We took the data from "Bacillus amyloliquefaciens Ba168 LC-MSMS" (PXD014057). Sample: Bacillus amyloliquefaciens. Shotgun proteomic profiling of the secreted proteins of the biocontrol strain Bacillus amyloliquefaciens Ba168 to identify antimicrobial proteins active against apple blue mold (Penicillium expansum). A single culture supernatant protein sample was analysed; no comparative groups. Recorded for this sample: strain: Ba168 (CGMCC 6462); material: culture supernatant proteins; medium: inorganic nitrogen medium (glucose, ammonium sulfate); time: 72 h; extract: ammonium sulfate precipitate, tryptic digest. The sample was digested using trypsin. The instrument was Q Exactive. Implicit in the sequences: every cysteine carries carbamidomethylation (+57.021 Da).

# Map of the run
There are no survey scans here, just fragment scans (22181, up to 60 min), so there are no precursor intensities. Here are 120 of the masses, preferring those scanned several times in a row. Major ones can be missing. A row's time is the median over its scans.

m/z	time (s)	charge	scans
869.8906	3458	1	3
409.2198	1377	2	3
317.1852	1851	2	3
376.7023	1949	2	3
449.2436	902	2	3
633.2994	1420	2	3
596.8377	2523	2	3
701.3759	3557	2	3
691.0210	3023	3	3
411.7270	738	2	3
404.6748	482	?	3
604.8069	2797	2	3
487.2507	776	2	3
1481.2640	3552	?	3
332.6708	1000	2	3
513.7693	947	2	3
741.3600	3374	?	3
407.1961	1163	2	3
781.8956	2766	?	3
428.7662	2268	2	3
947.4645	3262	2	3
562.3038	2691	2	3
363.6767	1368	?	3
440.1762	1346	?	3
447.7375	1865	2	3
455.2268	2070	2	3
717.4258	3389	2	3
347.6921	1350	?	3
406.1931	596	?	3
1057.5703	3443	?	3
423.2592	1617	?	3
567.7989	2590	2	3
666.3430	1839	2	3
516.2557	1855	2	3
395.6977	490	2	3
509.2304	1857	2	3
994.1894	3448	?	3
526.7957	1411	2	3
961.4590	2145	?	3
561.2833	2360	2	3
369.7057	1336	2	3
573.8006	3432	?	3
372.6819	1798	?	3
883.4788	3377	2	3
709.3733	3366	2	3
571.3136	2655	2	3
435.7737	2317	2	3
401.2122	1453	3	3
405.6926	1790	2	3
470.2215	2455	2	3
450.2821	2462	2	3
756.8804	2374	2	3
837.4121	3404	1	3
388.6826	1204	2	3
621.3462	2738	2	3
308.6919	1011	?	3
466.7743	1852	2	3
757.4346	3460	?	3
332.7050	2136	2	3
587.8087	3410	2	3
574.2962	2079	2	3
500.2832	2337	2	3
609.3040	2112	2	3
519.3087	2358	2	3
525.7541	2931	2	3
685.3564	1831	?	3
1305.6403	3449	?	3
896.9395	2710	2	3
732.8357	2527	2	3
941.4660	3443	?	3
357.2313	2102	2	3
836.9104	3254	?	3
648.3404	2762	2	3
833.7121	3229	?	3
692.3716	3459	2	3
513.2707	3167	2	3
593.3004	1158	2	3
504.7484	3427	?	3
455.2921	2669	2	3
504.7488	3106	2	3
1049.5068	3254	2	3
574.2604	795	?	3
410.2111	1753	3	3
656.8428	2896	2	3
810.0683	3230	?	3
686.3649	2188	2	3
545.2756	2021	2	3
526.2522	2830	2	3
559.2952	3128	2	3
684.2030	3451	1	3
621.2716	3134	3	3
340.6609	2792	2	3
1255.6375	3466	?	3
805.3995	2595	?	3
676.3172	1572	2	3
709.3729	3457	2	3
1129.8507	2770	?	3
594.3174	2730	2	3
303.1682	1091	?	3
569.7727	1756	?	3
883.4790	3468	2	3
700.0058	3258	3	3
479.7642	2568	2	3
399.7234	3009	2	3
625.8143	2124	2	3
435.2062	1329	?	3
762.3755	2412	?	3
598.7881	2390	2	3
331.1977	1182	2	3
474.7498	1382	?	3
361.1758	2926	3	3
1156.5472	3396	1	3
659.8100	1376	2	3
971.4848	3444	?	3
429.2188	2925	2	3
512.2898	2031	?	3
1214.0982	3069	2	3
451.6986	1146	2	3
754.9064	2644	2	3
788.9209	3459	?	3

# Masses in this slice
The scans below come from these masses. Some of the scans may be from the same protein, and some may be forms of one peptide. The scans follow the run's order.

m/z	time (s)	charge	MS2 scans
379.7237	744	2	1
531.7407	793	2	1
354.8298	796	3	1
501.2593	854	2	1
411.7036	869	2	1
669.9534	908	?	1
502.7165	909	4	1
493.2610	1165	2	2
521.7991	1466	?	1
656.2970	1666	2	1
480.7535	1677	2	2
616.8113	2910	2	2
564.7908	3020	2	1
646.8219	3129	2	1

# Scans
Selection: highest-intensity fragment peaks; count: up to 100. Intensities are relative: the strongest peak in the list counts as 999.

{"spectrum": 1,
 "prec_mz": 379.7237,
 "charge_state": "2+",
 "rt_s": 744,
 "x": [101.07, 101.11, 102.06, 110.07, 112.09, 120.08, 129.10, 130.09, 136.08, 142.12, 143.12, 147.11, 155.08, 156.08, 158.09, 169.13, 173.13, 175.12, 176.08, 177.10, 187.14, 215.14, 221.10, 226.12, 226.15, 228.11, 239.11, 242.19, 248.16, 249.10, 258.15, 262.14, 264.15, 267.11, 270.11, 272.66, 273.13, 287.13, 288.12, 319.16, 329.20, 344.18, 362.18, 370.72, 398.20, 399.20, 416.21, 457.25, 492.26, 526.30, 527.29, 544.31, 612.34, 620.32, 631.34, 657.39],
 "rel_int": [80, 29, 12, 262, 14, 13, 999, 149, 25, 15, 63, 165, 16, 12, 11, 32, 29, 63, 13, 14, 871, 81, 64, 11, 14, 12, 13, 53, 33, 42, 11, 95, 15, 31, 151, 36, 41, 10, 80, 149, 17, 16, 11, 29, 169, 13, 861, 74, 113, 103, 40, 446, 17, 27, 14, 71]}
Possible sequences:
- TLKPGDK: 99%
Fragment annotation: {"imm(K)": 101.11, "y1-H2O": 129.10, "y1-NH3": 130.09, "y1": 147.11, "internal-PG": 155.08, "a2": 187.14, "b2": 215.14, "internal-KP": 226.15, "internal-LK": 242.19, "y2": 262.14, "y5-NH3++": 264.15, "internal-PGD": 270.11, "y5++": 272.66, "y3": 319.16, "y6++": 329.20, "precursor-H2O++": 370.72, "y4-H2O": 398.20, "y4": 416.21, "y5-H2O": 526.30, "y5": 544.31, "b6": 612.34, "y6": 657.39}

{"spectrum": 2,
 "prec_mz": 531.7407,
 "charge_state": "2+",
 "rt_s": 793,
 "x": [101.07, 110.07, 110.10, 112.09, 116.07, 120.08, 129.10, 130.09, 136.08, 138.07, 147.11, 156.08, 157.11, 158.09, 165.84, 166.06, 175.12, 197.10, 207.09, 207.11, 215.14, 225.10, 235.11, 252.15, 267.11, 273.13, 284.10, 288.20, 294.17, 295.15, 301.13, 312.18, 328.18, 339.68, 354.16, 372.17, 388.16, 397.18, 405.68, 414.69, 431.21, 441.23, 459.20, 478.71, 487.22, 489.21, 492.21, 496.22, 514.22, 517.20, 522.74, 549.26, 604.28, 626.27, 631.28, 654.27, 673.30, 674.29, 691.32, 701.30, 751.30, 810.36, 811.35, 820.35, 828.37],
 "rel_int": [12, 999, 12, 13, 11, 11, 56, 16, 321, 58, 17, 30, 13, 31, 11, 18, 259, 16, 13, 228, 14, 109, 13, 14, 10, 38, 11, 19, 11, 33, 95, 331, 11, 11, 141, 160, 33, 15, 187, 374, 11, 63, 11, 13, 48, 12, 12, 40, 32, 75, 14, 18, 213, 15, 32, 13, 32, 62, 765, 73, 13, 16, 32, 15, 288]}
Possible sequences:
- AYHSYEHR: 99%
Fragment annotation: {"imm(H)": 110.07, "imm(R-NH3)": 112.09, "imm(Y)": 136.08, "y1-H2O": 157.11, "y1-NH3": 158.09, "y1": 175.12, "internal-HS-CO": 197.10, "a2": 207.11, "internal-HS": 225.10, "b2": 235.11, "internal-EH": 267.11, "internal-YH-CO": 273.13, "y2-H2O": 294.17, "y2-NH3": 295.15, "internal-YH": 301.13, "y2": 312.18, "b3-H2O": 354.16, "b3": 372.17, "internal-YHS": 388.16, "y6-H2O++": 405.68, "y6++": 414.69, "y3": 441.23, "b4": 459.20, "y7-H2O++": 487.22, "y7++": 496.22, "internal-HSYE": 517.20, "precursor-H2O++": 522.74, "y4": 604.28, "y5-NH3": 674.29, "y5": 691.32, "b6": 751.30, "y6-H2O": 810.36, "y6-NH3": 811.35, "y6": 828.37}

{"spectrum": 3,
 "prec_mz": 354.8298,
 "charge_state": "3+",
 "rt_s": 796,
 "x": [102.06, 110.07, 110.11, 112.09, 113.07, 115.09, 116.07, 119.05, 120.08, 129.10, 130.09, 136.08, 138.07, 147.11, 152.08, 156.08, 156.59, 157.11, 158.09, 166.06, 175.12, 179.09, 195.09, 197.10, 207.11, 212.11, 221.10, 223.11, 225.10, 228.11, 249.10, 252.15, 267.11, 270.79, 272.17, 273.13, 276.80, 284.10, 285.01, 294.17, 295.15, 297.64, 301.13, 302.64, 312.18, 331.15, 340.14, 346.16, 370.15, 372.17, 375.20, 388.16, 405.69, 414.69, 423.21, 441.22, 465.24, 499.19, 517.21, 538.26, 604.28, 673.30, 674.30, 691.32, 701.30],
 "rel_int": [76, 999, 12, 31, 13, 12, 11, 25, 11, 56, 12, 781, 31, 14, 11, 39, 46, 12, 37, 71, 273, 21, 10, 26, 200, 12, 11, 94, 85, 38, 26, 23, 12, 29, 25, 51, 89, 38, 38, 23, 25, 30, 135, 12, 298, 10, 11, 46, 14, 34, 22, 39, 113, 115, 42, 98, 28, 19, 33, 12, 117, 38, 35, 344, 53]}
The same neutral mass as scan 2, at another charge and at about the same time. Recurring here: scan 2's b3, y1, y2, y3, y4, y5 and y6++.
Possible sequences:
- AYHSYEHR: 99%
Fragment annotation: {"imm(E)": 102.06, "imm(H)": 110.07, "imm(R-NH3)": 112.09, "imm(Y)": 136.08, "y2++": 156.59, "y1-H2O": 157.11, "y1-NH3": 158.09, "y1": 175.12, "internal-HS-CO": 197.10, "a2": 207.11, "y3-H2O++": 212.11, "internal-HS": 225.10, "internal-EH-H2O": 249.10, "internal-EH": 267.11, "internal-YH-CO": 273.13, "y6+++": 276.80, "y2-H2O": 294.17, "y2-NH3": 295.15, "internal-YH": 301.13, "y4++": 302.64, "y2": 312.18, "y7+++": 331.15, "y5++": 346.16, "internal-YHS-H2O": 370.15, "b3": 372.17, "internal-YHS": 388.16, "y6-H2O++": 405.69, "y6++": 414.69, "y3-H2O": 423.21, "y3": 441.22, "internal-HSYE": 517.21, "y4": 604.28, "y5-H2O": 673.30, "y5-NH3": 674.30, "y5": 691.32}

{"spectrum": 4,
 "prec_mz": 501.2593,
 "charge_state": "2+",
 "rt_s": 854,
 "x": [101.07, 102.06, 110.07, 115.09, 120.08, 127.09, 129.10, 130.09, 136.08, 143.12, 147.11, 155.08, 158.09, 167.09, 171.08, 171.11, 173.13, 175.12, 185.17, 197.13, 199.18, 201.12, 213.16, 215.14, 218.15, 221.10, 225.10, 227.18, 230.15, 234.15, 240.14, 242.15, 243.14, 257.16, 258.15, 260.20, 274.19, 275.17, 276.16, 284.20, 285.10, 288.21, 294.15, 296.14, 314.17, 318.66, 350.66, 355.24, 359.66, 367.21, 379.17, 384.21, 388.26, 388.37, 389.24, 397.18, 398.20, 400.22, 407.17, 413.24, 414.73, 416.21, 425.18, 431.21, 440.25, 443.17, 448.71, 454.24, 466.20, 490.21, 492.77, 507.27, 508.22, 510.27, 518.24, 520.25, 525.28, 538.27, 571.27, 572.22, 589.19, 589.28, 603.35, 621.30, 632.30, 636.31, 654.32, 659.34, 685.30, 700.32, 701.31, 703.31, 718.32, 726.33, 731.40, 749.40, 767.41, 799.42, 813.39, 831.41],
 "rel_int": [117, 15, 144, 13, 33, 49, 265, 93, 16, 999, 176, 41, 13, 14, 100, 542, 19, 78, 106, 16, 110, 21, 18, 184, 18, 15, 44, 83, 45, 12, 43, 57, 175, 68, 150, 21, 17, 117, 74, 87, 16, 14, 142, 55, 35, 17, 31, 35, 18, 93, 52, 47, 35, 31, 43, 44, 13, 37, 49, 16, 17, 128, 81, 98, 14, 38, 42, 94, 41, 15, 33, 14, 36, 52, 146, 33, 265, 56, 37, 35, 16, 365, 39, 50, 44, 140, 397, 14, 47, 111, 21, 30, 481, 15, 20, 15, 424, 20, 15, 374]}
Possible sequences:
- AVIEASHM[Oxidation]K: 99%
Fragment annotation: {"imm(E)": 102.06, "imm(H)": 110.07, "y1-H2O": 129.10, "y1-NH3": 130.09, "a2": 143.12, "y1": 147.11, "b2": 171.11, "internal-VI-CO": 185.17, "internal-VI": 213.16, "internal-IE-CO": 215.14, "internal-SH": 225.10, "y2-CH4SO": 230.15, "internal-IE": 243.14, "b3": 284.20, "internal-HM[Oxidation]": 285.10, "y2": 294.15, "internal-ASH": 296.14, "internal-IEA": 314.17, "y6-H2O++": 350.66, "y6++": 359.66, "y3-CH4SO": 367.21, "y7-CH4SO++": 384.21, "b4": 413.24, "y7++": 416.21, "internal-EASH": 425.18, "y3": 431.21, "internal-ASHM[Oxidation]": 443.17, "y4-CH4SO": 454.24, "y4": 518.24, "y5-CH4SO": 525.28, "y5-H2O": 571.27, "y5": 589.28, "y6-CH4SO": 654.32, "y6-H2O": 700.32, "y6": 718.32, "y7-CH4SO": 767.41, "y7": 831.41}

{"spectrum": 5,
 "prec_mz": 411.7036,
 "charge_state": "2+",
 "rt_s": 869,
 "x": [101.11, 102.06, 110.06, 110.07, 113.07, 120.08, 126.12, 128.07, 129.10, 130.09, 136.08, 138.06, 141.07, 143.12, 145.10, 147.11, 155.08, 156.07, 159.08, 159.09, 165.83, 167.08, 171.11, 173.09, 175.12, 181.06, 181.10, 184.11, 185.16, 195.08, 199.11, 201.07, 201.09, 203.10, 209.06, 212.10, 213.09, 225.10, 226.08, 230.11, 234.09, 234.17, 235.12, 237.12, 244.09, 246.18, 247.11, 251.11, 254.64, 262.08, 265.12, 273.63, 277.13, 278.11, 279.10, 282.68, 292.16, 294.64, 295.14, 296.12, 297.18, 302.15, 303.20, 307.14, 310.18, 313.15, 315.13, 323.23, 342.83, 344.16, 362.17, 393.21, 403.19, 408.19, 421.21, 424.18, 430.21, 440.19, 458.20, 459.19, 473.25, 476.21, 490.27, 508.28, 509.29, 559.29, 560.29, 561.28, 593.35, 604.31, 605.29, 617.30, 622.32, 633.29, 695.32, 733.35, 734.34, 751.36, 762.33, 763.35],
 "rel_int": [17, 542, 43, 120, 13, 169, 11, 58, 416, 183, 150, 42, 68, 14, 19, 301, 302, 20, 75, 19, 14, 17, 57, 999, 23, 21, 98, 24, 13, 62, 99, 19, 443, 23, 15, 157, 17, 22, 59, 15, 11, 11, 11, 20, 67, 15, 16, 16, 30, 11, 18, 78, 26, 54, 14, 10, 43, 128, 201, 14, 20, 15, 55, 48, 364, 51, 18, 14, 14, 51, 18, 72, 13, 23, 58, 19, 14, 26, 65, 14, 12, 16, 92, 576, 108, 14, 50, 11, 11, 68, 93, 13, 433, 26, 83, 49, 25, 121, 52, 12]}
Possible sequences:
- AENPTYK: 98%
Fragment annotation: {"imm(K)": 101.11, "imm(E)": 102.06, "y1-H2O": 129.10, "y1-NH3": 130.09, "imm(Y)": 136.08, "y1": 147.11, "internal-PT-CO": 171.11, "a2": 173.09, "internal-PT-H2O": 181.10, "internal-NP-CO": 184.11, "internal-PT": 199.11, "b2": 201.09, "internal-NP": 212.10, "internal-EN-H2O": 226.08, "internal-TY-CO": 237.12, "internal-EN": 244.09, "internal-TY-H2O": 247.11, "y4++": 254.64, "internal-TY": 265.12, "y2-H2O": 292.16, "internal-NPT-H2O": 295.14, "y2": 310.18, "internal-NPT": 313.15, "b3": 315.13, "internal-PTY-H2O": 344.16, "internal-PTY": 362.17, "y3-H2O": 393.21, "precursor-NH3++": 403.19, "y4-H2O": 490.27, "y4": 508.28, "y5-H2O": 604.31, "y5-NH3": 605.29, "y5": 622.32, "y6-H2O": 733.35, "y6": 751.36}

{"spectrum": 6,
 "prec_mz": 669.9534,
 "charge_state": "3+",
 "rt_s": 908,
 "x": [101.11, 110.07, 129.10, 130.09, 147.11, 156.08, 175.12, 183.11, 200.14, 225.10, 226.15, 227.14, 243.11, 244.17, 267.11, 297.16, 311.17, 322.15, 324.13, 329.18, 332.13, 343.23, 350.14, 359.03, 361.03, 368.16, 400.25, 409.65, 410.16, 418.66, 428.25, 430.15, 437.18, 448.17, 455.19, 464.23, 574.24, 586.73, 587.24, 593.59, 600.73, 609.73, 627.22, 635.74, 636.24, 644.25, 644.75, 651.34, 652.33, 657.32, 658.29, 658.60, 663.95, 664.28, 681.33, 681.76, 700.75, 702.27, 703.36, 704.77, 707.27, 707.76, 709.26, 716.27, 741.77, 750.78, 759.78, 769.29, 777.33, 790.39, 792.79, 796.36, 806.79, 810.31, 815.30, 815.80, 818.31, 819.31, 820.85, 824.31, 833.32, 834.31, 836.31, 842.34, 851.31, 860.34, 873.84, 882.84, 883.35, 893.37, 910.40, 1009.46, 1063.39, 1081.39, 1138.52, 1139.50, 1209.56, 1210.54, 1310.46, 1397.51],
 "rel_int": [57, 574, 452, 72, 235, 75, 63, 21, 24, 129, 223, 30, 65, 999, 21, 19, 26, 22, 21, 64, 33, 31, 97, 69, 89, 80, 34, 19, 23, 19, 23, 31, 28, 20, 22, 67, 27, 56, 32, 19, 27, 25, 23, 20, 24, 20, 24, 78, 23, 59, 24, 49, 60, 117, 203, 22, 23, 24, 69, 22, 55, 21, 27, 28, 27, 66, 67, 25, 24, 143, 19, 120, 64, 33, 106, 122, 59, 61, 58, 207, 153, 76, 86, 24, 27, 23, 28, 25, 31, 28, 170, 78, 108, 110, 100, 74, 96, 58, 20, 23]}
Possible sequences:
- ETHSHEDMNHSGSSEVPK: 99%
Fragment annotation: {"imm(K)": 101.11, "imm(H)": 110.07, "y1-H2O": 129.10, "y1-NH3": 130.09, "y1": 147.11, "internal-HS": 225.10, "y2-H2O": 226.15, "y2-NH3": 227.14, "y2": 244.17, "internal-HE": 267.11, "y3": 343.23, "b3-H2O": 350.14, "b3": 368.16, "b7-H2O++": 409.65, "b7++": 418.66, "b4-H2O": 437.18, "b4": 455.19, "y9++": 464.23, "b5-H2O": 574.24, "b10-H2O++": 600.73, "b10++": 609.73, "b11-H2O++": 644.25, "b11-H2O++ isotope": 644.75, "precursor-H2O+++": 663.95, "precursor-NH3+++": 664.28, "b12++": 681.76, "y7": 703.36, "b13-H2O++": 716.27, "b14-H2O++": 759.78, "y14++": 777.33, "y8": 790.39, "b7-H2O": 818.31, "b7-H2O isotope": 819.31, "y15++": 820.85, "b15-H2O++": 824.31, "b15++": 833.32, "b7": 836.31, "b16-H2O++": 873.84, "b16++": 882.84, "b16++ isotope": 883.35, "b9-H2O": 1063.39, "b9": 1081.39}

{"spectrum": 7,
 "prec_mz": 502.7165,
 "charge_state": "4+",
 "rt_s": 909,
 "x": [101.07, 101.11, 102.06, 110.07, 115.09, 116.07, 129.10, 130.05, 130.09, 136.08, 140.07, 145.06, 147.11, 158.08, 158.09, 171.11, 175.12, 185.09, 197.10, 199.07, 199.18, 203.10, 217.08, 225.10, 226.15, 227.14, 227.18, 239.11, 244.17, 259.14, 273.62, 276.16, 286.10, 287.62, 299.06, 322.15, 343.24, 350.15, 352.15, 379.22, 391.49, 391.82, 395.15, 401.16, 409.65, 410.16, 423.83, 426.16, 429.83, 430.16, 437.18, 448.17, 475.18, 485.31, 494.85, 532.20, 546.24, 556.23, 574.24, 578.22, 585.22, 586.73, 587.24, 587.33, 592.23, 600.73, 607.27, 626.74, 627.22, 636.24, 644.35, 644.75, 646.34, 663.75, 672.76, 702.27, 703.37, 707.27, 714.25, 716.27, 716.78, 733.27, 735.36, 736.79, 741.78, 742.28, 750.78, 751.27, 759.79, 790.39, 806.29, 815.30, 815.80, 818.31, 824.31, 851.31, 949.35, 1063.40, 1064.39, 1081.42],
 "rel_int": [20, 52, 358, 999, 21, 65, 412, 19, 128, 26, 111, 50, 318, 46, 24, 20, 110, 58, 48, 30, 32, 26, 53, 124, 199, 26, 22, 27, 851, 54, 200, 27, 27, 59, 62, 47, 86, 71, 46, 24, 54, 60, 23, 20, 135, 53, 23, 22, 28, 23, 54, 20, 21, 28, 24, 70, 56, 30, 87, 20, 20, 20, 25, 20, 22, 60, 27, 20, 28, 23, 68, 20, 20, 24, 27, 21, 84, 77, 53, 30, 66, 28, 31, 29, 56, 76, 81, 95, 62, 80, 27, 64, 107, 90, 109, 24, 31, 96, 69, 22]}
The same neutral mass as scan 6, in a different charge state and at about the same time. Shared peaks include scan 6's y1, y2, y3, y7 and y8.
Possible sequences:
- ETHSHEDMNHSGSSEVPK: 90%
Fragment annotation: {"imm(K)": 101.11, "a1": 102.06, "imm(H)": 110.07, "y1-H2O": 129.10, "y1-NH3": 130.09, "internal-SG": 145.06, "y1": 147.11, "internal-HS-CO": 197.10, "internal-SE-H2O": 199.07, "a2": 203.10, "internal-SE": 217.08, "internal-HS": 225.10, "y2-H2O": 226.15, "y2-NH3": 227.14, "internal-TH": 239.11, "y2": 244.17, "b5-H2O++": 287.62, "y3": 343.24, "b3-H2O": 350.15, "b6-H2O++": 352.15, "b7-H2O++": 409.65, "b4-H2O": 437.18, "b8-H2O++": 475.18, "b9-H2O++": 532.20, "b5-H2O": 574.24, "b10-H2O++": 600.73, "y6": 646.34, "b12-H2O++": 672.76, "y7": 703.37, "b13-H2O++": 716.27, "b14-H2O++": 759.79, "y8": 790.39, "b7-H2O": 818.31, "b15-H2O++": 824.31, "b8-H2O": 949.35, "b9-H2O": 1063.40, "b9-NH3": 1064.39, "b9": 1081.42}

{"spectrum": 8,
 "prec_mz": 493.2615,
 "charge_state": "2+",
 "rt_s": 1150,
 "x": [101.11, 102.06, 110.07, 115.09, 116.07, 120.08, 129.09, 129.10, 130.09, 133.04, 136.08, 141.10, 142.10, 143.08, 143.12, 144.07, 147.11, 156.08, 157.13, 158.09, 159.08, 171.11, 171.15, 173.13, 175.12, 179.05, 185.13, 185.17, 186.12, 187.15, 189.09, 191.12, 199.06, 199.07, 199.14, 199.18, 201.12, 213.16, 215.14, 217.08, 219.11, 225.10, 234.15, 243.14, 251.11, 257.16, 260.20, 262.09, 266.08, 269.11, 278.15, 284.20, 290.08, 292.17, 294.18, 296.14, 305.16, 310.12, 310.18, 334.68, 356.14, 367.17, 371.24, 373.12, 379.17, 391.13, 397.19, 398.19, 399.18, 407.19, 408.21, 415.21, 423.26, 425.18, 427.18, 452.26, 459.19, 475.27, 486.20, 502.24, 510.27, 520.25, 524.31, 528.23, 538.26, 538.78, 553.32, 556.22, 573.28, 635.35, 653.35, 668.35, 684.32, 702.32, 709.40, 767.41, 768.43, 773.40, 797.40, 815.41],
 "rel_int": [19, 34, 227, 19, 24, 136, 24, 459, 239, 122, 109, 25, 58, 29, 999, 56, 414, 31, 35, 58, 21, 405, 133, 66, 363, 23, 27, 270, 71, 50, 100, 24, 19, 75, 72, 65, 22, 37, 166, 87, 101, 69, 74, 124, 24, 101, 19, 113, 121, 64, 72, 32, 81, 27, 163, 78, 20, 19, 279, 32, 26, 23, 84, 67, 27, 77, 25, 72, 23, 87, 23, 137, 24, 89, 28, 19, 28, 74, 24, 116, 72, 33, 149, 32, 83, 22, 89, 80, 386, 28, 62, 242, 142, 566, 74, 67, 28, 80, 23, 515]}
Relative to scan 4, this peptide measures about 16.00 Da lighter. Shared peaks include that scan's b2, b3 and y1. Shifted by that mass: scan 4's y2 to 278.15, y3 to 415.21, y4 to 502.24, y5 to 573.28, y6 to 702.32.
Possible sequences:
- AVIEASHMK: 99%
Fragment annotation: {"imm(K)": 101.11, "imm(E)": 102.06, "imm(H)": 110.07, "y1-H2O": 129.10, "y1-NH3": 130.09, "a2": 143.12, "y1": 147.11, "internal-AS": 159.08, "b2": 171.11, "internal-VI-CO": 185.17, "internal-VI": 213.16, "internal-IE-CO": 215.14, "internal-SH": 225.10, "internal-IE": 243.14, "internal-HM": 269.11, "y2": 278.15, "b3": 284.20, "internal-ASH": 296.14, "internal-SHM": 356.14, "y3-NH3": 398.19, "y7++": 408.21, "y3": 415.21, "internal-EASH": 425.18, "internal-ASHM": 427.18, "y4": 502.24, "y5": 573.28, "y6-H2O": 684.32, "y6": 702.32, "y7-H2O": 797.40, "y7": 815.41}

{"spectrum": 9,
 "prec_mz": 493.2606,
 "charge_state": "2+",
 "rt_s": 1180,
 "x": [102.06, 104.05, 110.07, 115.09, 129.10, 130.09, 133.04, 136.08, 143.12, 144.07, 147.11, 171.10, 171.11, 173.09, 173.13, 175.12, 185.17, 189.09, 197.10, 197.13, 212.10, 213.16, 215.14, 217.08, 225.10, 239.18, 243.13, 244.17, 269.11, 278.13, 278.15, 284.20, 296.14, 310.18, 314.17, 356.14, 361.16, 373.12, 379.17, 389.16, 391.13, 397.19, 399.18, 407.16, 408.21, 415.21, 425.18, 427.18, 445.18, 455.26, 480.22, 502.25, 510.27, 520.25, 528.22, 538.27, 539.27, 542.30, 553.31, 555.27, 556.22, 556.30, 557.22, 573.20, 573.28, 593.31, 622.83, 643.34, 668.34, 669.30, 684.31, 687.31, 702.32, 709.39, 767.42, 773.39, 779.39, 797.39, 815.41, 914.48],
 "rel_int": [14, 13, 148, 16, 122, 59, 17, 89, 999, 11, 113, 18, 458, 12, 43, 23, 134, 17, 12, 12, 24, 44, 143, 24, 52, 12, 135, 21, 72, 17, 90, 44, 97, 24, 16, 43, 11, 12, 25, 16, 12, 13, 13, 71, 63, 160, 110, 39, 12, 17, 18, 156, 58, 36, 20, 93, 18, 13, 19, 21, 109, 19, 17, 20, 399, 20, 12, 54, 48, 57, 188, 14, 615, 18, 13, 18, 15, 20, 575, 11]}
Same precursor as scan 8. Shared peaks include that scan's y1, y2, y3, y4, y5, y6, y7 and y7++.
Possible sequences:
- AVIEASHMK: 99%
Fragment annotation: {"imm(E)": 102.06, "imm(M)": 104.05, "imm(H)": 110.07, "y1-H2O": 129.10, "y1-NH3": 130.09, "a2": 143.12, "y1": 147.11, "b2": 171.11, "internal-VI-CO": 185.17, "internal-SH-CO": 197.10, "internal-VI": 213.16, "internal-IE-CO": 215.14, "internal-SH": 225.10, "internal-IE": 243.13, "internal-HM": 269.11, "internal-ASH-H2O": 278.13, "y2": 278.15, "b3": 284.20, "internal-ASH": 296.14, "internal-IEA": 314.17, "internal-SHM": 356.14, "y7++": 408.21, "y3": 415.21, "internal-EASH": 425.18, "internal-ASHM": 427.18, "y4": 502.25, "y5-H2O": 555.27, "y5": 573.28, "y6-H2O": 684.31, "y6": 702.32, "y7": 815.41, "y8": 914.48}

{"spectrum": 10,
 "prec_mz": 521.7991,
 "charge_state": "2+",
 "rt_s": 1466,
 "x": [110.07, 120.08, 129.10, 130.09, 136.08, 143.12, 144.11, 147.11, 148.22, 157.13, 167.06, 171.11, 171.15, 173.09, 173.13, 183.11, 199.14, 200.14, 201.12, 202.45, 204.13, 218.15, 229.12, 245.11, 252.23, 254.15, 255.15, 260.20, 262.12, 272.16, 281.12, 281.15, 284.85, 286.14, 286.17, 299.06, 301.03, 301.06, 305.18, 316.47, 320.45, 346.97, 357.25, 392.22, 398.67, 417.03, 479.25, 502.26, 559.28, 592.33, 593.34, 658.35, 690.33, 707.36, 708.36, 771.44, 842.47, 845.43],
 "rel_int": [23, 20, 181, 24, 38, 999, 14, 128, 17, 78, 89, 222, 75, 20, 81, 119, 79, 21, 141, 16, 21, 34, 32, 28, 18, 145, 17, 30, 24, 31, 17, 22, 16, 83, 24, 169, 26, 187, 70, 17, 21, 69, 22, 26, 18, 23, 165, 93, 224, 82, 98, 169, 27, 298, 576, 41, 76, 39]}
Possible sequences:
- VTAIVGPSGGGK: 99%
Fragment annotation: {"y1-H2O": 129.10, "y1-NH3": 130.09, "y1": 147.11, "a2": 173.13, "b2-H2O": 183.11, "b2": 201.12, "y2": 204.13, "b3-H2O": 254.15, "b3": 272.16, "internal-TAI": 286.17, "y6": 502.26, "y7": 559.28, "y8": 658.35, "y9": 771.44, "y10": 842.47}

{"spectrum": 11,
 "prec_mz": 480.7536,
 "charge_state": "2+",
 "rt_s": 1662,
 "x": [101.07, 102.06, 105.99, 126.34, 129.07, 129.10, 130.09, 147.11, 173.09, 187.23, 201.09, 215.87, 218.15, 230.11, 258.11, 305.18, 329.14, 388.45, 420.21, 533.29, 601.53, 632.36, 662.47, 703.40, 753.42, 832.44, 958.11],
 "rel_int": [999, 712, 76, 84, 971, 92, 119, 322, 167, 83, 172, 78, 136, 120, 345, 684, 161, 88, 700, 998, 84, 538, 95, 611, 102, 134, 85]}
Possible sequences:
- GAEAVIDSAK: 99%
Fragment annotation: {"a2": 101.07, "imm(E)": 102.06, "b2": 129.07, "y1-H2O": 129.10, "y1-NH3": 130.09, "y1": 147.11, "internal-AE-CO": 173.09, "internal-AE": 201.09, "y2": 218.15, "a3": 230.11, "b3": 258.11, "y3": 305.18, "b4": 329.14, "y4": 420.21, "y5": 533.29, "y6": 632.36, "y7": 703.40, "y8": 832.44}

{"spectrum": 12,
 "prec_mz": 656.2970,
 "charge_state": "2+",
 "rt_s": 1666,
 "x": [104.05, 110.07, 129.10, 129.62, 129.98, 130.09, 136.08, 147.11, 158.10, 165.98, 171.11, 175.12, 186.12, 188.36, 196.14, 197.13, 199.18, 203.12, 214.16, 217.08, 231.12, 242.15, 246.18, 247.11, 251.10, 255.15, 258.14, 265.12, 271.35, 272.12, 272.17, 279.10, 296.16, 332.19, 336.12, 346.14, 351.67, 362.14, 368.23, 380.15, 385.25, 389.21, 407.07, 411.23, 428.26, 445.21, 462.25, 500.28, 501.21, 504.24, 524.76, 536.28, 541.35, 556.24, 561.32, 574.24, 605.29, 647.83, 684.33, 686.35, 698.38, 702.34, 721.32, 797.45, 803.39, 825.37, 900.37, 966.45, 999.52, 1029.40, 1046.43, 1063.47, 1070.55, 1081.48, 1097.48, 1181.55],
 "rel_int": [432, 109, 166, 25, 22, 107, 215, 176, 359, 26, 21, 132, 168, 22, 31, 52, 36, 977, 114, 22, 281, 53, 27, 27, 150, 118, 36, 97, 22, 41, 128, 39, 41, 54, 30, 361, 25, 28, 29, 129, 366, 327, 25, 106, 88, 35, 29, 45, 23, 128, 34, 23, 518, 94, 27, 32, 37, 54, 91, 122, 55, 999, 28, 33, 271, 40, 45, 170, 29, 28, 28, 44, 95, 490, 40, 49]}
Possible sequences:
- MVDYTPTDGGQK: 99%
Fragment annotation: {"imm(M)": 104.05, "y1-H2O": 129.10, "y1-NH3": 130.09, "imm(Y)": 136.08, "y1": 147.11, "a2": 203.12, "internal-TD": 217.08, "b2": 231.12, "internal-YT-H2O": 247.11, "internal-DY-CO": 251.10, "y2-NH3": 258.14, "internal-YT": 265.12, "internal-DY": 279.10, "y3": 332.19, "b3": 346.14, "y7++": 351.67, "internal-DYT-H2O": 362.14, "internal-DYT": 380.15, "y4": 389.21, "y5": 504.24, "internal-PTDGGQ": 556.24, "y6": 605.29, "y7-H2O": 684.33, "y7": 702.34, "y8": 803.39, "y9": 966.45, "y10-H2O": 1063.47, "y10": 1081.48}

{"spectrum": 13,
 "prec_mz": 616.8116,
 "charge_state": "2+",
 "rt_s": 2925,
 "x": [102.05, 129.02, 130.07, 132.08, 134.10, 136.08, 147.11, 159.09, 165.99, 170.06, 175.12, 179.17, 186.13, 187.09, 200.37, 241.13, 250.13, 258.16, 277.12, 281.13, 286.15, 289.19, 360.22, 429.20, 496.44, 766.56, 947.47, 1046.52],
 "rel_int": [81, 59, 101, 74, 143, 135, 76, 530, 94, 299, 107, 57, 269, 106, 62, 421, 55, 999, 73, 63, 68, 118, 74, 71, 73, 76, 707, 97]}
Possible sequences:
- WVTEDELAAAK: 99%
Fragment annotation: {"imm(E)": 102.05, "y1": 147.11, "imm(W)": 159.09, "a2": 258.16, "b2": 286.15, "y3": 289.19, "y4": 360.22, "internal-DELA": 429.20, "y9": 947.47, "y10": 1046.52}

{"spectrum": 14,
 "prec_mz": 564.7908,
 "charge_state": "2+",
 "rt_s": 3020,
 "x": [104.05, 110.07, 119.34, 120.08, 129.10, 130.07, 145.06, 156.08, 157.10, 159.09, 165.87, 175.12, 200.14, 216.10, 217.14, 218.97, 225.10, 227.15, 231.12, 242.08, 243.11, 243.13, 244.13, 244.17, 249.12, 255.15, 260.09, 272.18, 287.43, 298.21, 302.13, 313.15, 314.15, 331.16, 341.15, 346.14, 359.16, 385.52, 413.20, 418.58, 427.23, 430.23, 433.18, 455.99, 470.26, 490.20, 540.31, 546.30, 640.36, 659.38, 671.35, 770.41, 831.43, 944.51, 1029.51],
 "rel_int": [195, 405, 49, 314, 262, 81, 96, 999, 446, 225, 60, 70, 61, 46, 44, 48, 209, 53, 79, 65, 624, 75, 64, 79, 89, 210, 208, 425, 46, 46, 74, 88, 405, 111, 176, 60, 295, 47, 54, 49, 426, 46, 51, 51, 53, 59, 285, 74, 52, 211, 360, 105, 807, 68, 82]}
Possible sequences:
- VGSDVMILASH: 99%
Fragment annotation: {"imm(M)": 104.05, "imm(H)": 110.07, "a2": 129.10, "internal-GS": 145.06, "y1": 156.08, "b2": 157.10, "y2-H2O": 225.10, "internal-VM": 231.12, "internal-GSD-H2O": 242.08, "y2": 243.11, "b3": 244.13, "internal-GSD": 260.09, "internal-ILA": 298.21, "internal-SDV": 302.13, "y3": 314.15, "a4": 331.16, "b4-H2O": 341.15, "internal-DVM": 346.14, "b4": 359.16, "y4": 427.23, "y5": 540.31, "y6": 671.35, "y10": 1029.51}

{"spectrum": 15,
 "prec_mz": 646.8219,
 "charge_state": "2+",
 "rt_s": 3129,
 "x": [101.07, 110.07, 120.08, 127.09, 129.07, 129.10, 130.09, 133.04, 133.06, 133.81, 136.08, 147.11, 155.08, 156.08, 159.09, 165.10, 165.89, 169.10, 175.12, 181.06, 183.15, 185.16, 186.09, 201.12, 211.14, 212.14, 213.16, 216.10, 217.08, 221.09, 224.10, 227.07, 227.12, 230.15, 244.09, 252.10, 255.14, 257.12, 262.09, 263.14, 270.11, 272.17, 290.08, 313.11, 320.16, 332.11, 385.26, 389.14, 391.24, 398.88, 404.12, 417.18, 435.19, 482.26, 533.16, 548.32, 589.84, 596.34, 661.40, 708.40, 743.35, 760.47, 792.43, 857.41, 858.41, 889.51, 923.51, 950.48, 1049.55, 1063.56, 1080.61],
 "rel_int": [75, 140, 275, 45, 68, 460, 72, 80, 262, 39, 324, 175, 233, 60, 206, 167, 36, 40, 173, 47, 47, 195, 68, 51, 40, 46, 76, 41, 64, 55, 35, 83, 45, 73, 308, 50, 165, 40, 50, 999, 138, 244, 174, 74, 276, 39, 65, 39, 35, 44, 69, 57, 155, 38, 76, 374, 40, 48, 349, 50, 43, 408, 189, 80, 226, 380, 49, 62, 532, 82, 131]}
Possible sequences:
- DQCEVIYLPR: 99%
Fragment annotation: {"imm(Q)": 101.07, "imm(C(cam))": 133.04, "imm(Y)": 136.08, "y1": 175.12, "a2": 216.10, "b2-NH3": 227.07, "b2": 244.09, "y2-NH3": 255.14, "y2": 272.17, "y3": 385.26, "b3": 404.12, "b4": 533.16, "y4": 548.32, "y5": 661.40, "y6": 760.47, "y7": 889.51, "y8": 1049.55}

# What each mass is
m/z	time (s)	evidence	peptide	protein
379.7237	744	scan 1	TLKPGDK	YdhK family protein (A0AAP4DJ53)
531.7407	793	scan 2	AYHSYEHR	tagD
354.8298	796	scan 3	AYHSYEHR	tagD
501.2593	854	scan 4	AVIEASHM[Oxidation]K	YdhK family protein (A0AAP4DJ53)
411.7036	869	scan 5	AENPTYK	YdhK family protein (A0AAP4DJ53)
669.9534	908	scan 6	ETHSHEDMNHSGSSEVPK	YdhK family protein (A0AAP4DJ53)
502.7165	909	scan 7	ETHSHEDMNHSGSSEVPK	YdhK family protein (A0AAP4DJ53)
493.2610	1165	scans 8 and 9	AVIEASHMK	YdhK family protein (A0AAP4DJ53)
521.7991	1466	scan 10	VTAIVGPSGGGK	ABC transporter ATP-binding protein (A0AAP3YCK3)
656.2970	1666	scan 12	MVDYTPTDGGQK	YdhK family protein (A0AAP4DJ53)
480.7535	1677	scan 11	GAEAVIDSAK	a variant or close relative of YdhK family protein (A0AAP4DJ53)
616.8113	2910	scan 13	WVTEDELAAAK	YdhK family protein (A0AAP4DJ53)
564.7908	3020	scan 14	VGSDVMILASH	YdhK family protein (A0AAP4DJ53)
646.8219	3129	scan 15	DQCEVIYLPR	tagD

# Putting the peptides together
- Scans 1, 4, 5, 6, 7, 8, 9, 11, 12, 13 and 14: 8 peptides of YdhK family protein (PV946_15010, A0AAP4DJ53) or of its close relatives.
- Scans 2, 3 and 15: 2 peptides of Glycerol-3-phosphate cytidylyltransferase (tagD, A0A0D7XUE5). These scans cover residues 48-55 and 104-113 of its 129 residues.